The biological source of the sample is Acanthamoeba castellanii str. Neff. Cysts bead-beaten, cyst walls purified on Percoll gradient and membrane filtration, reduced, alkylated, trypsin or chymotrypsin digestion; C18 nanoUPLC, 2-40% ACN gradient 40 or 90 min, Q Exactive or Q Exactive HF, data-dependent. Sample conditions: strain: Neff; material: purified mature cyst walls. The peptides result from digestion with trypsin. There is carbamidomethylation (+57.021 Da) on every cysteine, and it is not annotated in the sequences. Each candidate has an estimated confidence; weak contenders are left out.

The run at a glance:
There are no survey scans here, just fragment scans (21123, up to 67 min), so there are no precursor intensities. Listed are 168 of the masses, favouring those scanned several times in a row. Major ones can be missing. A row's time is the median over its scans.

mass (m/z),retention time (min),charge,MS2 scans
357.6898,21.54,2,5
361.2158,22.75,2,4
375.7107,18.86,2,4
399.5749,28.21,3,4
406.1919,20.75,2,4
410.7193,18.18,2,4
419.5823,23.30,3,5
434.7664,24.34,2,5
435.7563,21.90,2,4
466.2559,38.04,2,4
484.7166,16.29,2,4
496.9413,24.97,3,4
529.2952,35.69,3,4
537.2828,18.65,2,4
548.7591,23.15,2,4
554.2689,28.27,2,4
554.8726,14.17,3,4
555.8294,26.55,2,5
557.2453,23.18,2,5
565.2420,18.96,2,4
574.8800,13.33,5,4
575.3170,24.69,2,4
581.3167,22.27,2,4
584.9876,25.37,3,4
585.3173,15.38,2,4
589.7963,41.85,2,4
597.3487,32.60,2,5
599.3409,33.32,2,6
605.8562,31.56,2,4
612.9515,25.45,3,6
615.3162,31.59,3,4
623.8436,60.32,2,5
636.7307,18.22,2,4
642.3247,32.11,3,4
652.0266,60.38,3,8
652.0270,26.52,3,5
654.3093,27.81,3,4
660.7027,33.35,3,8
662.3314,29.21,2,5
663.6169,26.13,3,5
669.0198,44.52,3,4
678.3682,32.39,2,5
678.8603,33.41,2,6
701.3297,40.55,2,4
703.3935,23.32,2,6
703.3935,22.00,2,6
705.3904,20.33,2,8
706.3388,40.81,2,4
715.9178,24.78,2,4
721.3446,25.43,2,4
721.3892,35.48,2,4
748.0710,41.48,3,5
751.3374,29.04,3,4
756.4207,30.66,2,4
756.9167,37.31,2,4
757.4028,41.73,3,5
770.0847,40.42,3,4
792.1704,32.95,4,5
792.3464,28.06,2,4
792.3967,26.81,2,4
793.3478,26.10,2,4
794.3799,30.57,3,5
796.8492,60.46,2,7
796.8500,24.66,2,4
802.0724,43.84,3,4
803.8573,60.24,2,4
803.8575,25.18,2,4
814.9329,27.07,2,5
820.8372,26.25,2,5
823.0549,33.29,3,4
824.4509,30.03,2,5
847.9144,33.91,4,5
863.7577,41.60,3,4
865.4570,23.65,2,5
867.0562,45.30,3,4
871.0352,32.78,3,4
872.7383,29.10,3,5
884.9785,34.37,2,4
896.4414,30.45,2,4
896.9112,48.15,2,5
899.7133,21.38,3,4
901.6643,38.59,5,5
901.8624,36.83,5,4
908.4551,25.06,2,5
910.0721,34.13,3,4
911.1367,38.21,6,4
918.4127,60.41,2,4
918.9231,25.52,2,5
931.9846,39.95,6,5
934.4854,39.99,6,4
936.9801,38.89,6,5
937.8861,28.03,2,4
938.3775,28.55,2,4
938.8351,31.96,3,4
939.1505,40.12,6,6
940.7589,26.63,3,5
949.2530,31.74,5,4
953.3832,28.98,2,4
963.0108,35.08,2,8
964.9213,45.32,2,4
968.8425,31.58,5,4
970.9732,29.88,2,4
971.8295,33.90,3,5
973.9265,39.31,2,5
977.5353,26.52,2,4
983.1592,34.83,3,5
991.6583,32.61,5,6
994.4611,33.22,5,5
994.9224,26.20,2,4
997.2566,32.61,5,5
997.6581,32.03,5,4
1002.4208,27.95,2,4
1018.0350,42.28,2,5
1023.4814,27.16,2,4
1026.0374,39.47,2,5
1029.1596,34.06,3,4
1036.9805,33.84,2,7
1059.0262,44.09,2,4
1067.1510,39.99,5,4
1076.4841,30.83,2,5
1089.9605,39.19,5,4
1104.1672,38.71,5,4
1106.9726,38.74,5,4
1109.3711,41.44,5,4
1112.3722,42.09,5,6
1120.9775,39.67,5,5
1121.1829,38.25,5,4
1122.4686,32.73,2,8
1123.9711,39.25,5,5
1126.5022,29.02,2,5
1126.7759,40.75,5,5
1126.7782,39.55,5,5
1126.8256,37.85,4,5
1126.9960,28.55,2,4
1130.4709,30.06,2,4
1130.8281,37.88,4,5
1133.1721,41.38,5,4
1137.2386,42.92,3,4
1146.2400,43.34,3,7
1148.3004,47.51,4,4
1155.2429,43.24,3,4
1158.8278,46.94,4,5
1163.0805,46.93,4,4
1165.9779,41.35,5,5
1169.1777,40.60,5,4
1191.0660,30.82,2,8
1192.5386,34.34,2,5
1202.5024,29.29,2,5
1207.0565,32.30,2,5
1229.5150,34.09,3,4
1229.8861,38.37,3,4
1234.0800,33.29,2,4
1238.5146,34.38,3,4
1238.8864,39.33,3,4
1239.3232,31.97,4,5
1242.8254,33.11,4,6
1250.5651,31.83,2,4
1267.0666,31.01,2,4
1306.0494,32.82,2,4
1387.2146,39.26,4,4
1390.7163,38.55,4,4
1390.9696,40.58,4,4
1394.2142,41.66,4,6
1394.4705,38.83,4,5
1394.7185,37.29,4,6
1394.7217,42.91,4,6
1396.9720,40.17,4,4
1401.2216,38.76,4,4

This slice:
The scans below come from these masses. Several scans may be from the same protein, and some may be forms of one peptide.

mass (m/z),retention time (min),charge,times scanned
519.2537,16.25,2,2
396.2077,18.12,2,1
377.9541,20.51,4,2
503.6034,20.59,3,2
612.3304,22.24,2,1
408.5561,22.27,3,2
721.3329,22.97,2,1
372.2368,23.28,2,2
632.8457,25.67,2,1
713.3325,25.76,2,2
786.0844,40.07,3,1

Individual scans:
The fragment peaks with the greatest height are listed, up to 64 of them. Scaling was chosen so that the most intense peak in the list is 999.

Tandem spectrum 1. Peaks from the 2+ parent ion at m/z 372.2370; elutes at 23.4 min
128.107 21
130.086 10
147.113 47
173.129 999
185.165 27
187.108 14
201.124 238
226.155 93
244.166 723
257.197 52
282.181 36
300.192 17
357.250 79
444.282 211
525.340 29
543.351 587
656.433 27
ID: SLVSLPK
Estimated probability: 0.99
Not ruled out: none in contention
Protein: 40S ribosomal protein S4 (ACA1_097000, L8GJ32)
Ion assignments: 130.09 (y1-NH3), 147.11 (y1), 173.13 (a2), 187.11 (int VS), 201.12 (b2), 226.16 (y2-H2O), 244.17 (y2), 282.18 (b3-H2O), 300.19 (b3), 357.25 (y3), 444.28 (y4), 525.34 (y5-H2O), 543.35 (y5), 656.43 (y6)

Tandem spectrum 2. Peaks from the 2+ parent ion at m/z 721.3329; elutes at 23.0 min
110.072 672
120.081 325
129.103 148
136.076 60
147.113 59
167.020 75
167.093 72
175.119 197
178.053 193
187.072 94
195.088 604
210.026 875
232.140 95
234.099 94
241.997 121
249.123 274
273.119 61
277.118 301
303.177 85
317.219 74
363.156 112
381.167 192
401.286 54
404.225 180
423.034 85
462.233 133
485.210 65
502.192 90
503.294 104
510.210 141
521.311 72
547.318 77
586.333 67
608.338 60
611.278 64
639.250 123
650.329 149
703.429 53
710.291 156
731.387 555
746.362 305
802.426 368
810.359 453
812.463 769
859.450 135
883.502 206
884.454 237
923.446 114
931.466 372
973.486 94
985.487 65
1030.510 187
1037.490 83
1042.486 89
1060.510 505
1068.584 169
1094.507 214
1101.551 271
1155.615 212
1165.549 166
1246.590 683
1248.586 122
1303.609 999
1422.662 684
ID: FEAGNLCM[Oxidation]VTAGR
Estimated probability: 0.99
Not ruled out: none in contention
Protein: 40S ribosomal protein S4 (ACA1_097000, L8GJ32)
Ion assignments: 120.08 (imm(F)), 175.12 (y1), 232.14 (y2), 249.12 (a2), 277.12 (b2), 303.18 (y3), 404.23 (y4), 502.19 (b5-NH3), 503.29 (y5), 586.33 (y6-CH4SO), 650.33 (y6), 746.36 (y7-CH4SO), 810.36 (y7), 859.45 (y8-CH4SO), 923.45 (y8), 973.49 (y9-CH4SO), 1030.51 (y10-CH4SO), 1037.49 (y9), 1094.51 (y10), 1101.55 (y11-CH4SO), 1165.55 (y11)

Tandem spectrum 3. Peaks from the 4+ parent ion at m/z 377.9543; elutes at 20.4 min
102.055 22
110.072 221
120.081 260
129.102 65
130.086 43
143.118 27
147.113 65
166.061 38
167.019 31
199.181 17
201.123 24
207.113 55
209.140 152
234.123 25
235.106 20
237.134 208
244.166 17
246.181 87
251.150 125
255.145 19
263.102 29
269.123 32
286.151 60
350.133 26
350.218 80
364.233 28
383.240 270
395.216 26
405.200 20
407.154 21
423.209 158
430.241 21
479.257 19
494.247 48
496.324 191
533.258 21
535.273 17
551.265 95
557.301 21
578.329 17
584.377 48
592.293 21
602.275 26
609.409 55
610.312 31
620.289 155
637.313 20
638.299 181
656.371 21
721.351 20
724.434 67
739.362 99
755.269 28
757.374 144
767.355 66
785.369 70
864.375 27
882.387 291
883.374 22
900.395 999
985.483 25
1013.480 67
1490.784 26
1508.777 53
ID: ERHAGSFDIIHVK
Estimated probability: 0.99
Not ruled out: none in contention
Protein: 40S ribosomal protein S4 (ACA1_097000, L8GJ32)
Ion assignments: 102.06 (a1), 110.07 (imm(H)), 120.08 (imm(F)), 129.10 (y1-H2O), 130.09 (y1-NH3), 147.11 (y1), 207.11 (int SF-CO), 209.14 (int HV-CO), 235.11 (int SF), 237.13 (int HV), 246.18 (y2), 251.15 (int IH), 263.10 (int FD), 269.12 (b2-NH3), 286.15 (b2), 350.13 (int SFD), 350.22 (int IHV), 364.23 (int IIH), 383.24 (y3), 395.22 (a3), 405.20 (b3-H2O), 407.15 (int GSFD), 423.21 (b3), 479.26 (int DIIH), 494.25 (b4), 496.32 (y4), 533.26 (b5-H2O), 551.27 (b5), 609.41 (y5), 620.29 (b6-H2O), 638.30 (b6), 724.43 (y6), 757.37 (a7), 767.36 (b7-H2O), 785.37 (b7), 882.39 (b8-H2O), 883.37 (b8-NH3), 900.40 (b8), 985.48 (a9), 1013.48 (b9)

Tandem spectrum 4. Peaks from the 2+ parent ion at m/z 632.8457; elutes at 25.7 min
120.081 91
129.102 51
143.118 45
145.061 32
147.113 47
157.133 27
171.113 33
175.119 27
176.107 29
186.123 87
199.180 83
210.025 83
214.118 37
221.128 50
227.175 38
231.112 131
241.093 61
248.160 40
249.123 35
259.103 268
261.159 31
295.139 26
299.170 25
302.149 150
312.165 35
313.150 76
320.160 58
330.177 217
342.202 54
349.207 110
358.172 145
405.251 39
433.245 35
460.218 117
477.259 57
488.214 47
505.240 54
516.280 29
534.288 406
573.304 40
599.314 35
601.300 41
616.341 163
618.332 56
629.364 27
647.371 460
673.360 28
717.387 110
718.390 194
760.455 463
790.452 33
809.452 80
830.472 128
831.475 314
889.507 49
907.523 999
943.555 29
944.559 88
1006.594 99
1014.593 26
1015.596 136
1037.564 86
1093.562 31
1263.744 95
ID: GSNVFIIGQTTK
Estimated probability: 0.99
Not ruled out: none in contention
Protein: 40S ribosomal protein S4 (ACA1_097000, L8GJ32)
Ion assignments: 120.08 (imm(F)), 129.10 (y1-H2O), 143.12 (int IG-CO), 145.06 (b2), 147.11 (y1), 171.11 (int IG), 186.12 (int NV-CO), 199.18 (int II-CO), 214.12 (int NV), 227.18 (int II), 231.11 (a3), 241.09 (b3-H2O), 248.16 (y2), 259.10 (b3), 261.16 (int FI), 299.17 (int IGQ), 330.18 (a4), 349.21 (y3), 358.17 (b4), 488.21 (b5-NH3), 505.24 (b5), 516.28 (y5-H2O), 534.29 (y5), 601.30 (b6-NH3), 629.36 (y6-H2O), 647.37 (y6), 760.46 (y7), 889.51 (y8-H2O), 907.52 (y8), 1006.59 (y9)

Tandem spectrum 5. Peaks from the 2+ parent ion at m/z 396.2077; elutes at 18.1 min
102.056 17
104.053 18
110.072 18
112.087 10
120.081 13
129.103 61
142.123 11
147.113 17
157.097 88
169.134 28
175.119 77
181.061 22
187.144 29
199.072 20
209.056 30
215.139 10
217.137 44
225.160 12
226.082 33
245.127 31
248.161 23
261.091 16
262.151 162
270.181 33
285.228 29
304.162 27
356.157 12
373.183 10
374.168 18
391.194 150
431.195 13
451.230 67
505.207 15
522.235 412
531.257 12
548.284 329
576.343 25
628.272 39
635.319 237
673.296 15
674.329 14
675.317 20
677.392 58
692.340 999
ID: VGLMESR
Estimated probability: 0.99
Not ruled out: none in contention
Protein: 40S ribosomal protein S4 (ACA1_097000, L8GJ32)
Ion assignments: 102.06 (imm(E)), 104.05 (imm(M)), 112.09 (imm(R-NH3)), 129.10 (a2), 157.10 (b2), 175.12 (y1), 245.13 (y2-NH3), 261.09 (int ME), 262.15 (y2), 270.18 (b3), 373.18 (y3-H2O), 374.17 (y3-NH3), 391.19 (y3), 431.20 (int GLME), 505.21 (y4-NH3), 522.24 (y4), 635.32 (y5), 674.33 (y6-H2O), 675.32 (y6-NH3), 692.34 (y6)

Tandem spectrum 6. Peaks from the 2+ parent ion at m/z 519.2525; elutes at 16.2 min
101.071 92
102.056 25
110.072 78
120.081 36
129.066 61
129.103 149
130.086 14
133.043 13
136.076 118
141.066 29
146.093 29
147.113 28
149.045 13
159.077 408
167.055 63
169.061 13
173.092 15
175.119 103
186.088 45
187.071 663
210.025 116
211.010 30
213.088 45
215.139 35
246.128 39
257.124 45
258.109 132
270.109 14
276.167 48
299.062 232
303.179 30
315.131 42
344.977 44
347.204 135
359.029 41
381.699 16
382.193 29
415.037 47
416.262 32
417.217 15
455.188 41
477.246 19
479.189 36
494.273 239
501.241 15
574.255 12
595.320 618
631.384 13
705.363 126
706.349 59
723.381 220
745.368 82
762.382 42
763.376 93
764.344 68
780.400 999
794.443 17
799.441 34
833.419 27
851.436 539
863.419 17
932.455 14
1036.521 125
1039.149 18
ID: DAAGQTFATR
Estimated probability: 0.99
Not ruled out: none in contention
Protein: 40S ribosomal protein S4 (ACA1_097000, L8GJ32)
Ion assignments: 101.07 (imm(Q)), 120.08 (imm(F)), 129.07 (int AG), 159.08 (a2), 169.06 (b2-H2O), 173.09 (int AT), 175.12 (y1), 186.09 (int GQ), 187.07 (b2), 257.12 (int AGQ), 258.11 (b3), 276.17 (y2), 315.13 (b4), 347.20 (y3), 381.70 (y7-H2O²⁺), 382.19 (y7-NH3²⁺), 417.22 (y8-H2O²⁺), 477.25 (y4-NH3), 494.27 (y4), 595.32 (y5), 705.36 (y6-H2O), 706.35 (y6-NH3), 723.38 (y6), 762.38 (y7-H2O), 763.38 (y7-NH3), 780.40 (y7), 851.44 (y8)

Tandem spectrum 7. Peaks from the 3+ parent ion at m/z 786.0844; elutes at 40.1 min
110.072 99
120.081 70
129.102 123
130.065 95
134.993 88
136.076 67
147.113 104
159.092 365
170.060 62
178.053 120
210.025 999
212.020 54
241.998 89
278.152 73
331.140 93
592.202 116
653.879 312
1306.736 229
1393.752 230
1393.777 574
ID: WGSYDVAAISPLGLHVAEVLMK
Estimated probability: 0.60
Not ruled out: none in contention
Protein: Peptidase S9 prolyl oligopeptidase catalytic domain-containing protein (ACA1_106590, L8GNH3), if the peptide is right
Ion assignments: 110.07 (imm(H)), 129.10 (y1-H2O), 136.08 (imm(Y)), 147.11 (y1), 159.09 (imm(W)), 278.15 (y2), 331.14 (b3), 653.88 (y12²⁺), 1306.74 (y12), 1393.78 (y13)

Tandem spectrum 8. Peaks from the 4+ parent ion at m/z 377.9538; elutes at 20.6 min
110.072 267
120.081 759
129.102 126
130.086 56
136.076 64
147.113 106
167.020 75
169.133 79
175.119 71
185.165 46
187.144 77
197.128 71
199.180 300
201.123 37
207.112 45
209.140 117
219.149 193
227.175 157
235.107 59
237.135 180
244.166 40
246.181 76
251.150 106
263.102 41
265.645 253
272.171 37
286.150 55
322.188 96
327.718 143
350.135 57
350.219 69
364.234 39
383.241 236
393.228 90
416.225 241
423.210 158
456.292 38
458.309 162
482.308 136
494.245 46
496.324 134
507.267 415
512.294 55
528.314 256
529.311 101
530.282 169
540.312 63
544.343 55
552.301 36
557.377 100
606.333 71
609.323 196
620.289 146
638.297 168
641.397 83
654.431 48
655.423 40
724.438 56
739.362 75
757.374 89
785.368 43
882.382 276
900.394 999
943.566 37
The same precursor as scan 3 and at about the same time. The peaks in common include that scan's b6, b7, b8, y1, y2, y3, y4 and y6.
ID: ERHAGSFDIIHVK
Estimated probability: 0.99
Not ruled out: none in contention
Protein: 40S ribosomal protein S4 (ACA1_097000, L8GJ32)
Ion assignments: 110.07 (imm(H)), 120.08 (imm(F)), 129.10 (y1-H2O), 130.09 (y1-NH3), 147.11 (y1), 199.18 (int II-CO), 207.11 (int SF-CO), 209.14 (int HV-CO), 227.18 (int II), 235.11 (int SF), 237.14 (int HV), 246.18 (y2), 251.15 (int IH), 263.10 (int FD), 286.15 (b2), 350.14 (int SFD), 350.22 (int IHV), 364.23 (int IIH), 383.24 (y3), 423.21 (b3), 494.25 (b4), 496.32 (y4), 620.29 (b6-H2O), 638.30 (b6), 724.44 (y6), 757.37 (a7), 785.37 (b7), 882.38 (b8-H2O), 900.39 (b8)

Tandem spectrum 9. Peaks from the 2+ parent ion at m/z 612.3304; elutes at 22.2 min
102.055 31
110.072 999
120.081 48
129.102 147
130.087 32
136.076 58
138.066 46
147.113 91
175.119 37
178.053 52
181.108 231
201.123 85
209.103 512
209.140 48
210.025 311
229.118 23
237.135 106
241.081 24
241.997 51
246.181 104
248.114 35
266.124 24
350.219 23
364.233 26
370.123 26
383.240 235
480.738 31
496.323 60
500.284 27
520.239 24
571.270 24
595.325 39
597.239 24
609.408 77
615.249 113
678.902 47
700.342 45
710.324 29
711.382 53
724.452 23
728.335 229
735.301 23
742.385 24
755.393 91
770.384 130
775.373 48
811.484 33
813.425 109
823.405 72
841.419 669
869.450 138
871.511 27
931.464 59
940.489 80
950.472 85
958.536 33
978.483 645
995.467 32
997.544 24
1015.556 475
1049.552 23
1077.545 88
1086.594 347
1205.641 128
Against scan 8, this peptide measures about 285.14 Da lighter. The peaks in common include scan 8's y1, y2, y3 and y4. Shifted by that mass: that scan's b4 to 209.10 (b2 here), b8 to 615.25 (b6 here).
ID: HAGSFDIIHVK
Estimated probability: 0.99
Not ruled out: none in contention
Protein: 40S ribosomal protein S4 (ACA1_097000, L8GJ32)
Ion assignments: 110.07 (imm(H)), 120.08 (imm(F)), 129.10 (y1-H2O), 130.09 (y1-NH3), 147.11 (y1), 181.11 (a2), 201.12 (int DI-CO), 209.10 (b2), 209.14 (int HV-CO), 229.12 (int DI), 237.14 (int HV), 246.18 (y2), 248.11 (b3-H2O), 266.12 (b3), 350.22 (int IHV), 364.23 (int IIH), 383.24 (y3), 480.74 (b9-H2O²⁺), 496.32 (y4), 597.24 (b6-H2O), 609.41 (y5), 615.25 (b6), 700.34 (a7), 710.32 (b7-H2O), 728.34 (b7), 813.43 (a8), 823.41 (b8-H2O), 841.42 (b8), 958.54 (y8), 978.48 (b9), 997.54 (y9-H2O), 1015.56 (y9), 1049.55 (a10), 1077.55 (b10), 1086.59 (y10)

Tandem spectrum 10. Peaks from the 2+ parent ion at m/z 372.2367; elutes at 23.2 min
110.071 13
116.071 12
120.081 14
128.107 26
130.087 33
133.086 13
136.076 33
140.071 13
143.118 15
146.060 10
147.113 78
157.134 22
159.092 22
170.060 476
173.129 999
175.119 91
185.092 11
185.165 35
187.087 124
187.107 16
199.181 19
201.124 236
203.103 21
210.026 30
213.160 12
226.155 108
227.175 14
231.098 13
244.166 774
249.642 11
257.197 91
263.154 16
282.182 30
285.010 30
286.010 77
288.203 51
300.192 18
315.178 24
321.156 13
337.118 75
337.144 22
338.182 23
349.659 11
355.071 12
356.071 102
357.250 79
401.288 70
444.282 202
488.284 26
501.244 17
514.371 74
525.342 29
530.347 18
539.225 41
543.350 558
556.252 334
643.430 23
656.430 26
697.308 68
The same precursor as scan 1 and at about the same time. The peaks in common include scan 1's b2, b3, y1, y2, y3, y4, y5 and y6.
ID: SLVSLPK
Estimated probability: 0.99
Not ruled out: none in contention
Protein: 40S ribosomal protein S4 (ACA1_097000, L8GJ32)
Ion assignments: 130.09 (y1-NH3), 147.11 (y1), 173.13 (a2), 185.17 (int LV-CO), 187.11 (int VS), 201.12 (b2), 213.16 (int LV), 226.16 (y2-H2O), 244.17 (y2), 282.18 (b3-H2O), 300.19 (b3), 357.25 (y3), 444.28 (y4), 525.34 (y5-H2O), 543.35 (y5), 656.43 (y6)

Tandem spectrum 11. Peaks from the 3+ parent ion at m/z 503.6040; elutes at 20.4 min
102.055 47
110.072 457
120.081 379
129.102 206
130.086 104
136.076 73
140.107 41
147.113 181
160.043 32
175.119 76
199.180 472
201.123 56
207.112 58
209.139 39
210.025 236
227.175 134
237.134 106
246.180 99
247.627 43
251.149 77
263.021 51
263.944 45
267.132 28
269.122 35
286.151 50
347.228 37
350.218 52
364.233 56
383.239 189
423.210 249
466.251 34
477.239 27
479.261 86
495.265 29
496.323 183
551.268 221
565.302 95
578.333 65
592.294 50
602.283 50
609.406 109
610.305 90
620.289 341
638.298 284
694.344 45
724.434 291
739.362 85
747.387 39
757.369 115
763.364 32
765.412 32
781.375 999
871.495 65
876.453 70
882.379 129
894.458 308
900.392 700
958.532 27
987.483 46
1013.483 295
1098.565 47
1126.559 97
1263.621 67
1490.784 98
Same neutral mass as scan 3, at another charge and at about the same time. The peaks in common include that scan's b8, b9, y1, y2, y3, y4, y5 and y6.
ID: ERHAGSFDIIHVK
Estimated probability: 0.99
Not ruled out: none in contention
Protein: 40S ribosomal protein S4 (ACA1_097000, L8GJ32)
Ion assignments: 102.06 (a1), 110.07 (imm(H)), 120.08 (imm(F)), 129.10 (y1-H2O), 130.09 (y1-NH3), 147.11 (y1), 199.18 (int II-CO), 209.14 (int HV-CO), 227.18 (int II), 237.13 (int HV), 246.18 (y2), 247.63 (b4²⁺), 251.15 (int IH), 267.13 (b5-H2O²⁺), 269.12 (b2-NH3), 286.15 (b2), 350.22 (int IHV), 364.23 (int IIH), 383.24 (y3), 423.21 (b3), 479.26 (int DIIH), 496.32 (y4), 551.27 (b5), 609.41 (y5), 610.31 (a6), 620.29 (b6-H2O), 638.30 (b6), 724.43 (y6), 871.50 (y7), 882.38 (b8-H2O), 900.39 (b8), 958.53 (y8), 1013.48 (b9), 1098.57 (a10), 1126.56 (b10), 1263.62 (b11)

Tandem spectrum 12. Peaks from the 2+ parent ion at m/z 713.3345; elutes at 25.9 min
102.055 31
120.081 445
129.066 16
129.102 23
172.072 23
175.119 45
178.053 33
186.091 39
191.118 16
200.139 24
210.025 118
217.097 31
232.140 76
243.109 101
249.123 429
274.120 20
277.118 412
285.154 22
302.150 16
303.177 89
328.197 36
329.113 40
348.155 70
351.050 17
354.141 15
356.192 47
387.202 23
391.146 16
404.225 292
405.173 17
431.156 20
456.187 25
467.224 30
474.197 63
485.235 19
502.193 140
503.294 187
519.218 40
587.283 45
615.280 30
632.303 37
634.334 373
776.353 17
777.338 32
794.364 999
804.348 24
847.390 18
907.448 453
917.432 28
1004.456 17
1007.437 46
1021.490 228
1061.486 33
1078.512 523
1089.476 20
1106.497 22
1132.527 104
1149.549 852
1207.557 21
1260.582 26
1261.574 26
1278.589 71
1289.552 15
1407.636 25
Compared with scan 2, this peptide measures about 16.00 Da lighter. The peaks in common include scan 2's b2, y1, y2, y3, y4 and y5. Moved by the same mass: scan 2's y6 to 634.33, y7 to 794.36, y8 to 907.45, y9 to 1021.49, y10 to 1078.51.
ID: FEAGNLCMVTAGR
Estimated probability: 0.99
Not ruled out: none in contention
Protein: 40S ribosomal protein S4 (ACA1_097000, L8GJ32)
Ion assignments: 102.06 (imm(E)), 120.08 (imm(F)), 129.07 (int AG), 172.07 (int GN), 175.12 (y1), 232.14 (y2), 243.11 (int AGN), 249.12 (a2), 274.12 (int LC), 277.12 (b2), 285.15 (int GNL), 303.18 (y3), 348.16 (b3), 356.19 (int AGNL), 387.20 (y4-NH3), 391.15 (int CMV), 404.23 (y4), 405.17 (b4), 502.19 (b5-NH3), 503.29 (y5), 519.22 (b5), 615.28 (b6-NH3), 632.30 (b6), 634.33 (y6), 776.35 (y7-H2O), 777.34 (y7-NH3), 794.36 (y7), 907.45 (y8), 1004.46 (y9-NH3), 1021.49 (y9), 1061.49 (y10-NH3), 1078.51 (y10), 1132.53 (y11-NH3), 1149.55 (y11), 1260.58 (y12-H2O), 1261.57 (y12-NH3), 1278.59 (y12)

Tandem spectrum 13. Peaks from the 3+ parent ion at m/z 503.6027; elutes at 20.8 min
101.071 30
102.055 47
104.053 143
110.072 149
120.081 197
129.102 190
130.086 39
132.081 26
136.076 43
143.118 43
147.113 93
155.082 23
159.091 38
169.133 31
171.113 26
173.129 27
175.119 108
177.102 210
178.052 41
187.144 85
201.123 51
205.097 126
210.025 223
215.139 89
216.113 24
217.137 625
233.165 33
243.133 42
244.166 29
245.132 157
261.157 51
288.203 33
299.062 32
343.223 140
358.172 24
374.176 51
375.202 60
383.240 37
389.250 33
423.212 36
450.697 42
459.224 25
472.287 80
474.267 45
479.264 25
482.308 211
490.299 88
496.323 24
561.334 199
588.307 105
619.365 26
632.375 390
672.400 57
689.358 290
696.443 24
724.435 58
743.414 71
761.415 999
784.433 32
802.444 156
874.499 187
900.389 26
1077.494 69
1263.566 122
Same neutral mass as scan 8, at another charge and at about the same time. Shared peaks include that scan's b3, b8, y1, y3, y4 and y6.
ID: ERHAGSFDIIHVK
Estimated probability: 0.90
Not ruled out: none in contention
Protein: 40S ribosomal protein S4 (ACA1_097000, L8GJ32)
Ion assignments: 102.06 (a1), 110.07 (imm(H)), 120.08 (imm(F)), 129.10 (y1-H2O), 130.09 (y1-NH3), 147.11 (y1), 383.24 (y3), 423.21 (b3), 450.70 (b8²⁺), 496.32 (y4), 724.44 (y6), 900.39 (b8)
Likely co-fragmented peptide: MLEAATTIR [z=2] - 175.12 (y1), 245.13 (b2), 288.20 (y2), 374.18 (b3), 389.25 (y3), 490.30 (y4), 561.33 (y5), 632.38 (y6), 761.42 (y7), 874.50 (y8)

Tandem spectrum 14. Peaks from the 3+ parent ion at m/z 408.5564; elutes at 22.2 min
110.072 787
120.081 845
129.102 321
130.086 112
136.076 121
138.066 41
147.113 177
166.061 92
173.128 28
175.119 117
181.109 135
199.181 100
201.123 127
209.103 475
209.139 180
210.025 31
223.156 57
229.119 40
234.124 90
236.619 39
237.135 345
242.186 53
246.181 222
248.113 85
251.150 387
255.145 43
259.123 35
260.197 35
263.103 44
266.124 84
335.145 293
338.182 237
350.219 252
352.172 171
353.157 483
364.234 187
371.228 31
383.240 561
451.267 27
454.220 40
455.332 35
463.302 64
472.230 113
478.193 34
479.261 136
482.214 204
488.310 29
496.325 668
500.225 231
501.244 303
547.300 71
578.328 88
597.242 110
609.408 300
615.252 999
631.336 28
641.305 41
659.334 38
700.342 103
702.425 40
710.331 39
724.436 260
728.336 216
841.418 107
The same neutral mass as scan 9, in a different charge state and at about the same time. Shared peaks include scan 9's b6, b7, b8, y1, y2, y3, y4 and y5.
ID: HAGSFDIIHVK
Estimated probability: 0.99
Not ruled out: none in contention
Protein: 40S ribosomal protein S4 (ACA1_097000, L8GJ32)
Ion assignments: 110.07 (imm(H)), 120.08 (imm(F)), 129.10 (y1-H2O), 130.09 (y1-NH3), 147.11 (y1), 181.11 (a2), 201.12 (int DI-CO), 209.10 (b2), 209.14 (int HV-CO), 223.16 (int IH-CO), 229.12 (int DI), 237.14 (int HV), 246.18 (y2), 248.11 (b3-H2O), 251.15 (int IH), 263.10 (int FD), 266.12 (b3), 335.15 (b4-H2O), 350.22 (int IHV), 353.16 (b4), 364.23 (int IIH), 383.24 (y3), 463.30 (int IIHV), 472.23 (a5), 479.26 (int DIIH), 482.21 (b5-H2O), 496.33 (y4), 500.23 (b5), 597.24 (b6-H2O), 609.41 (y5), 615.25 (b6), 700.34 (a7), 710.33 (b7-H2O), 724.44 (y6), 728.34 (b7), 841.42 (b8)

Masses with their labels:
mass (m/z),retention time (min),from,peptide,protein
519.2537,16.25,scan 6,DAAGQTFATR,40S ribosomal protein S4 (L8GJ32)
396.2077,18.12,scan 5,VGLMESR,40S ribosomal protein S4 (L8GJ32)
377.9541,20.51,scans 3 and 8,ERHAGSFDIIHVK,40S ribosomal protein S4 (L8GJ32)
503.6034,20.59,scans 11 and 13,ERHAGSFDIIHVK,40S ribosomal protein S4 (L8GJ32)
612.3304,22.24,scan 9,HAGSFDIIHVK,40S ribosomal protein S4 (L8GJ32)
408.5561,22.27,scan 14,HAGSFDIIHVK,40S ribosomal protein S4 (L8GJ32)
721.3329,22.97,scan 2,FEAGNLCM[Oxidation]VTAGR,40S ribosomal protein S4 (L8GJ32)
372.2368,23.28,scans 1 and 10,SLVSLPK,40S ribosomal protein S4 (L8GJ32)
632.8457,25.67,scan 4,GSNVFIIGQTTK,40S ribosomal protein S4 (L8GJ32)
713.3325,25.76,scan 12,FEAGNLCMVTAGR,40S ribosomal protein S4 (L8GJ32)
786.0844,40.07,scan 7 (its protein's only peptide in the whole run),WGSYDVAAISPLGLHVAEVLMK (uncertain),"Peptidase S9 prolyl oligopeptidase catalytic domain-containing protein (L8GNH3), if the peptide is right (rests on one peptide)"

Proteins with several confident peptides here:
- Scans 1, 2, 3, 4, 5, 6, 8, 9, 10, 11, 12, 13 and 14: 7 peptides of 40S ribosomal protein S4 (ACA1_097000, L8GJ32). These scans cover residues 153-165 and 170-218 of its 242 residues.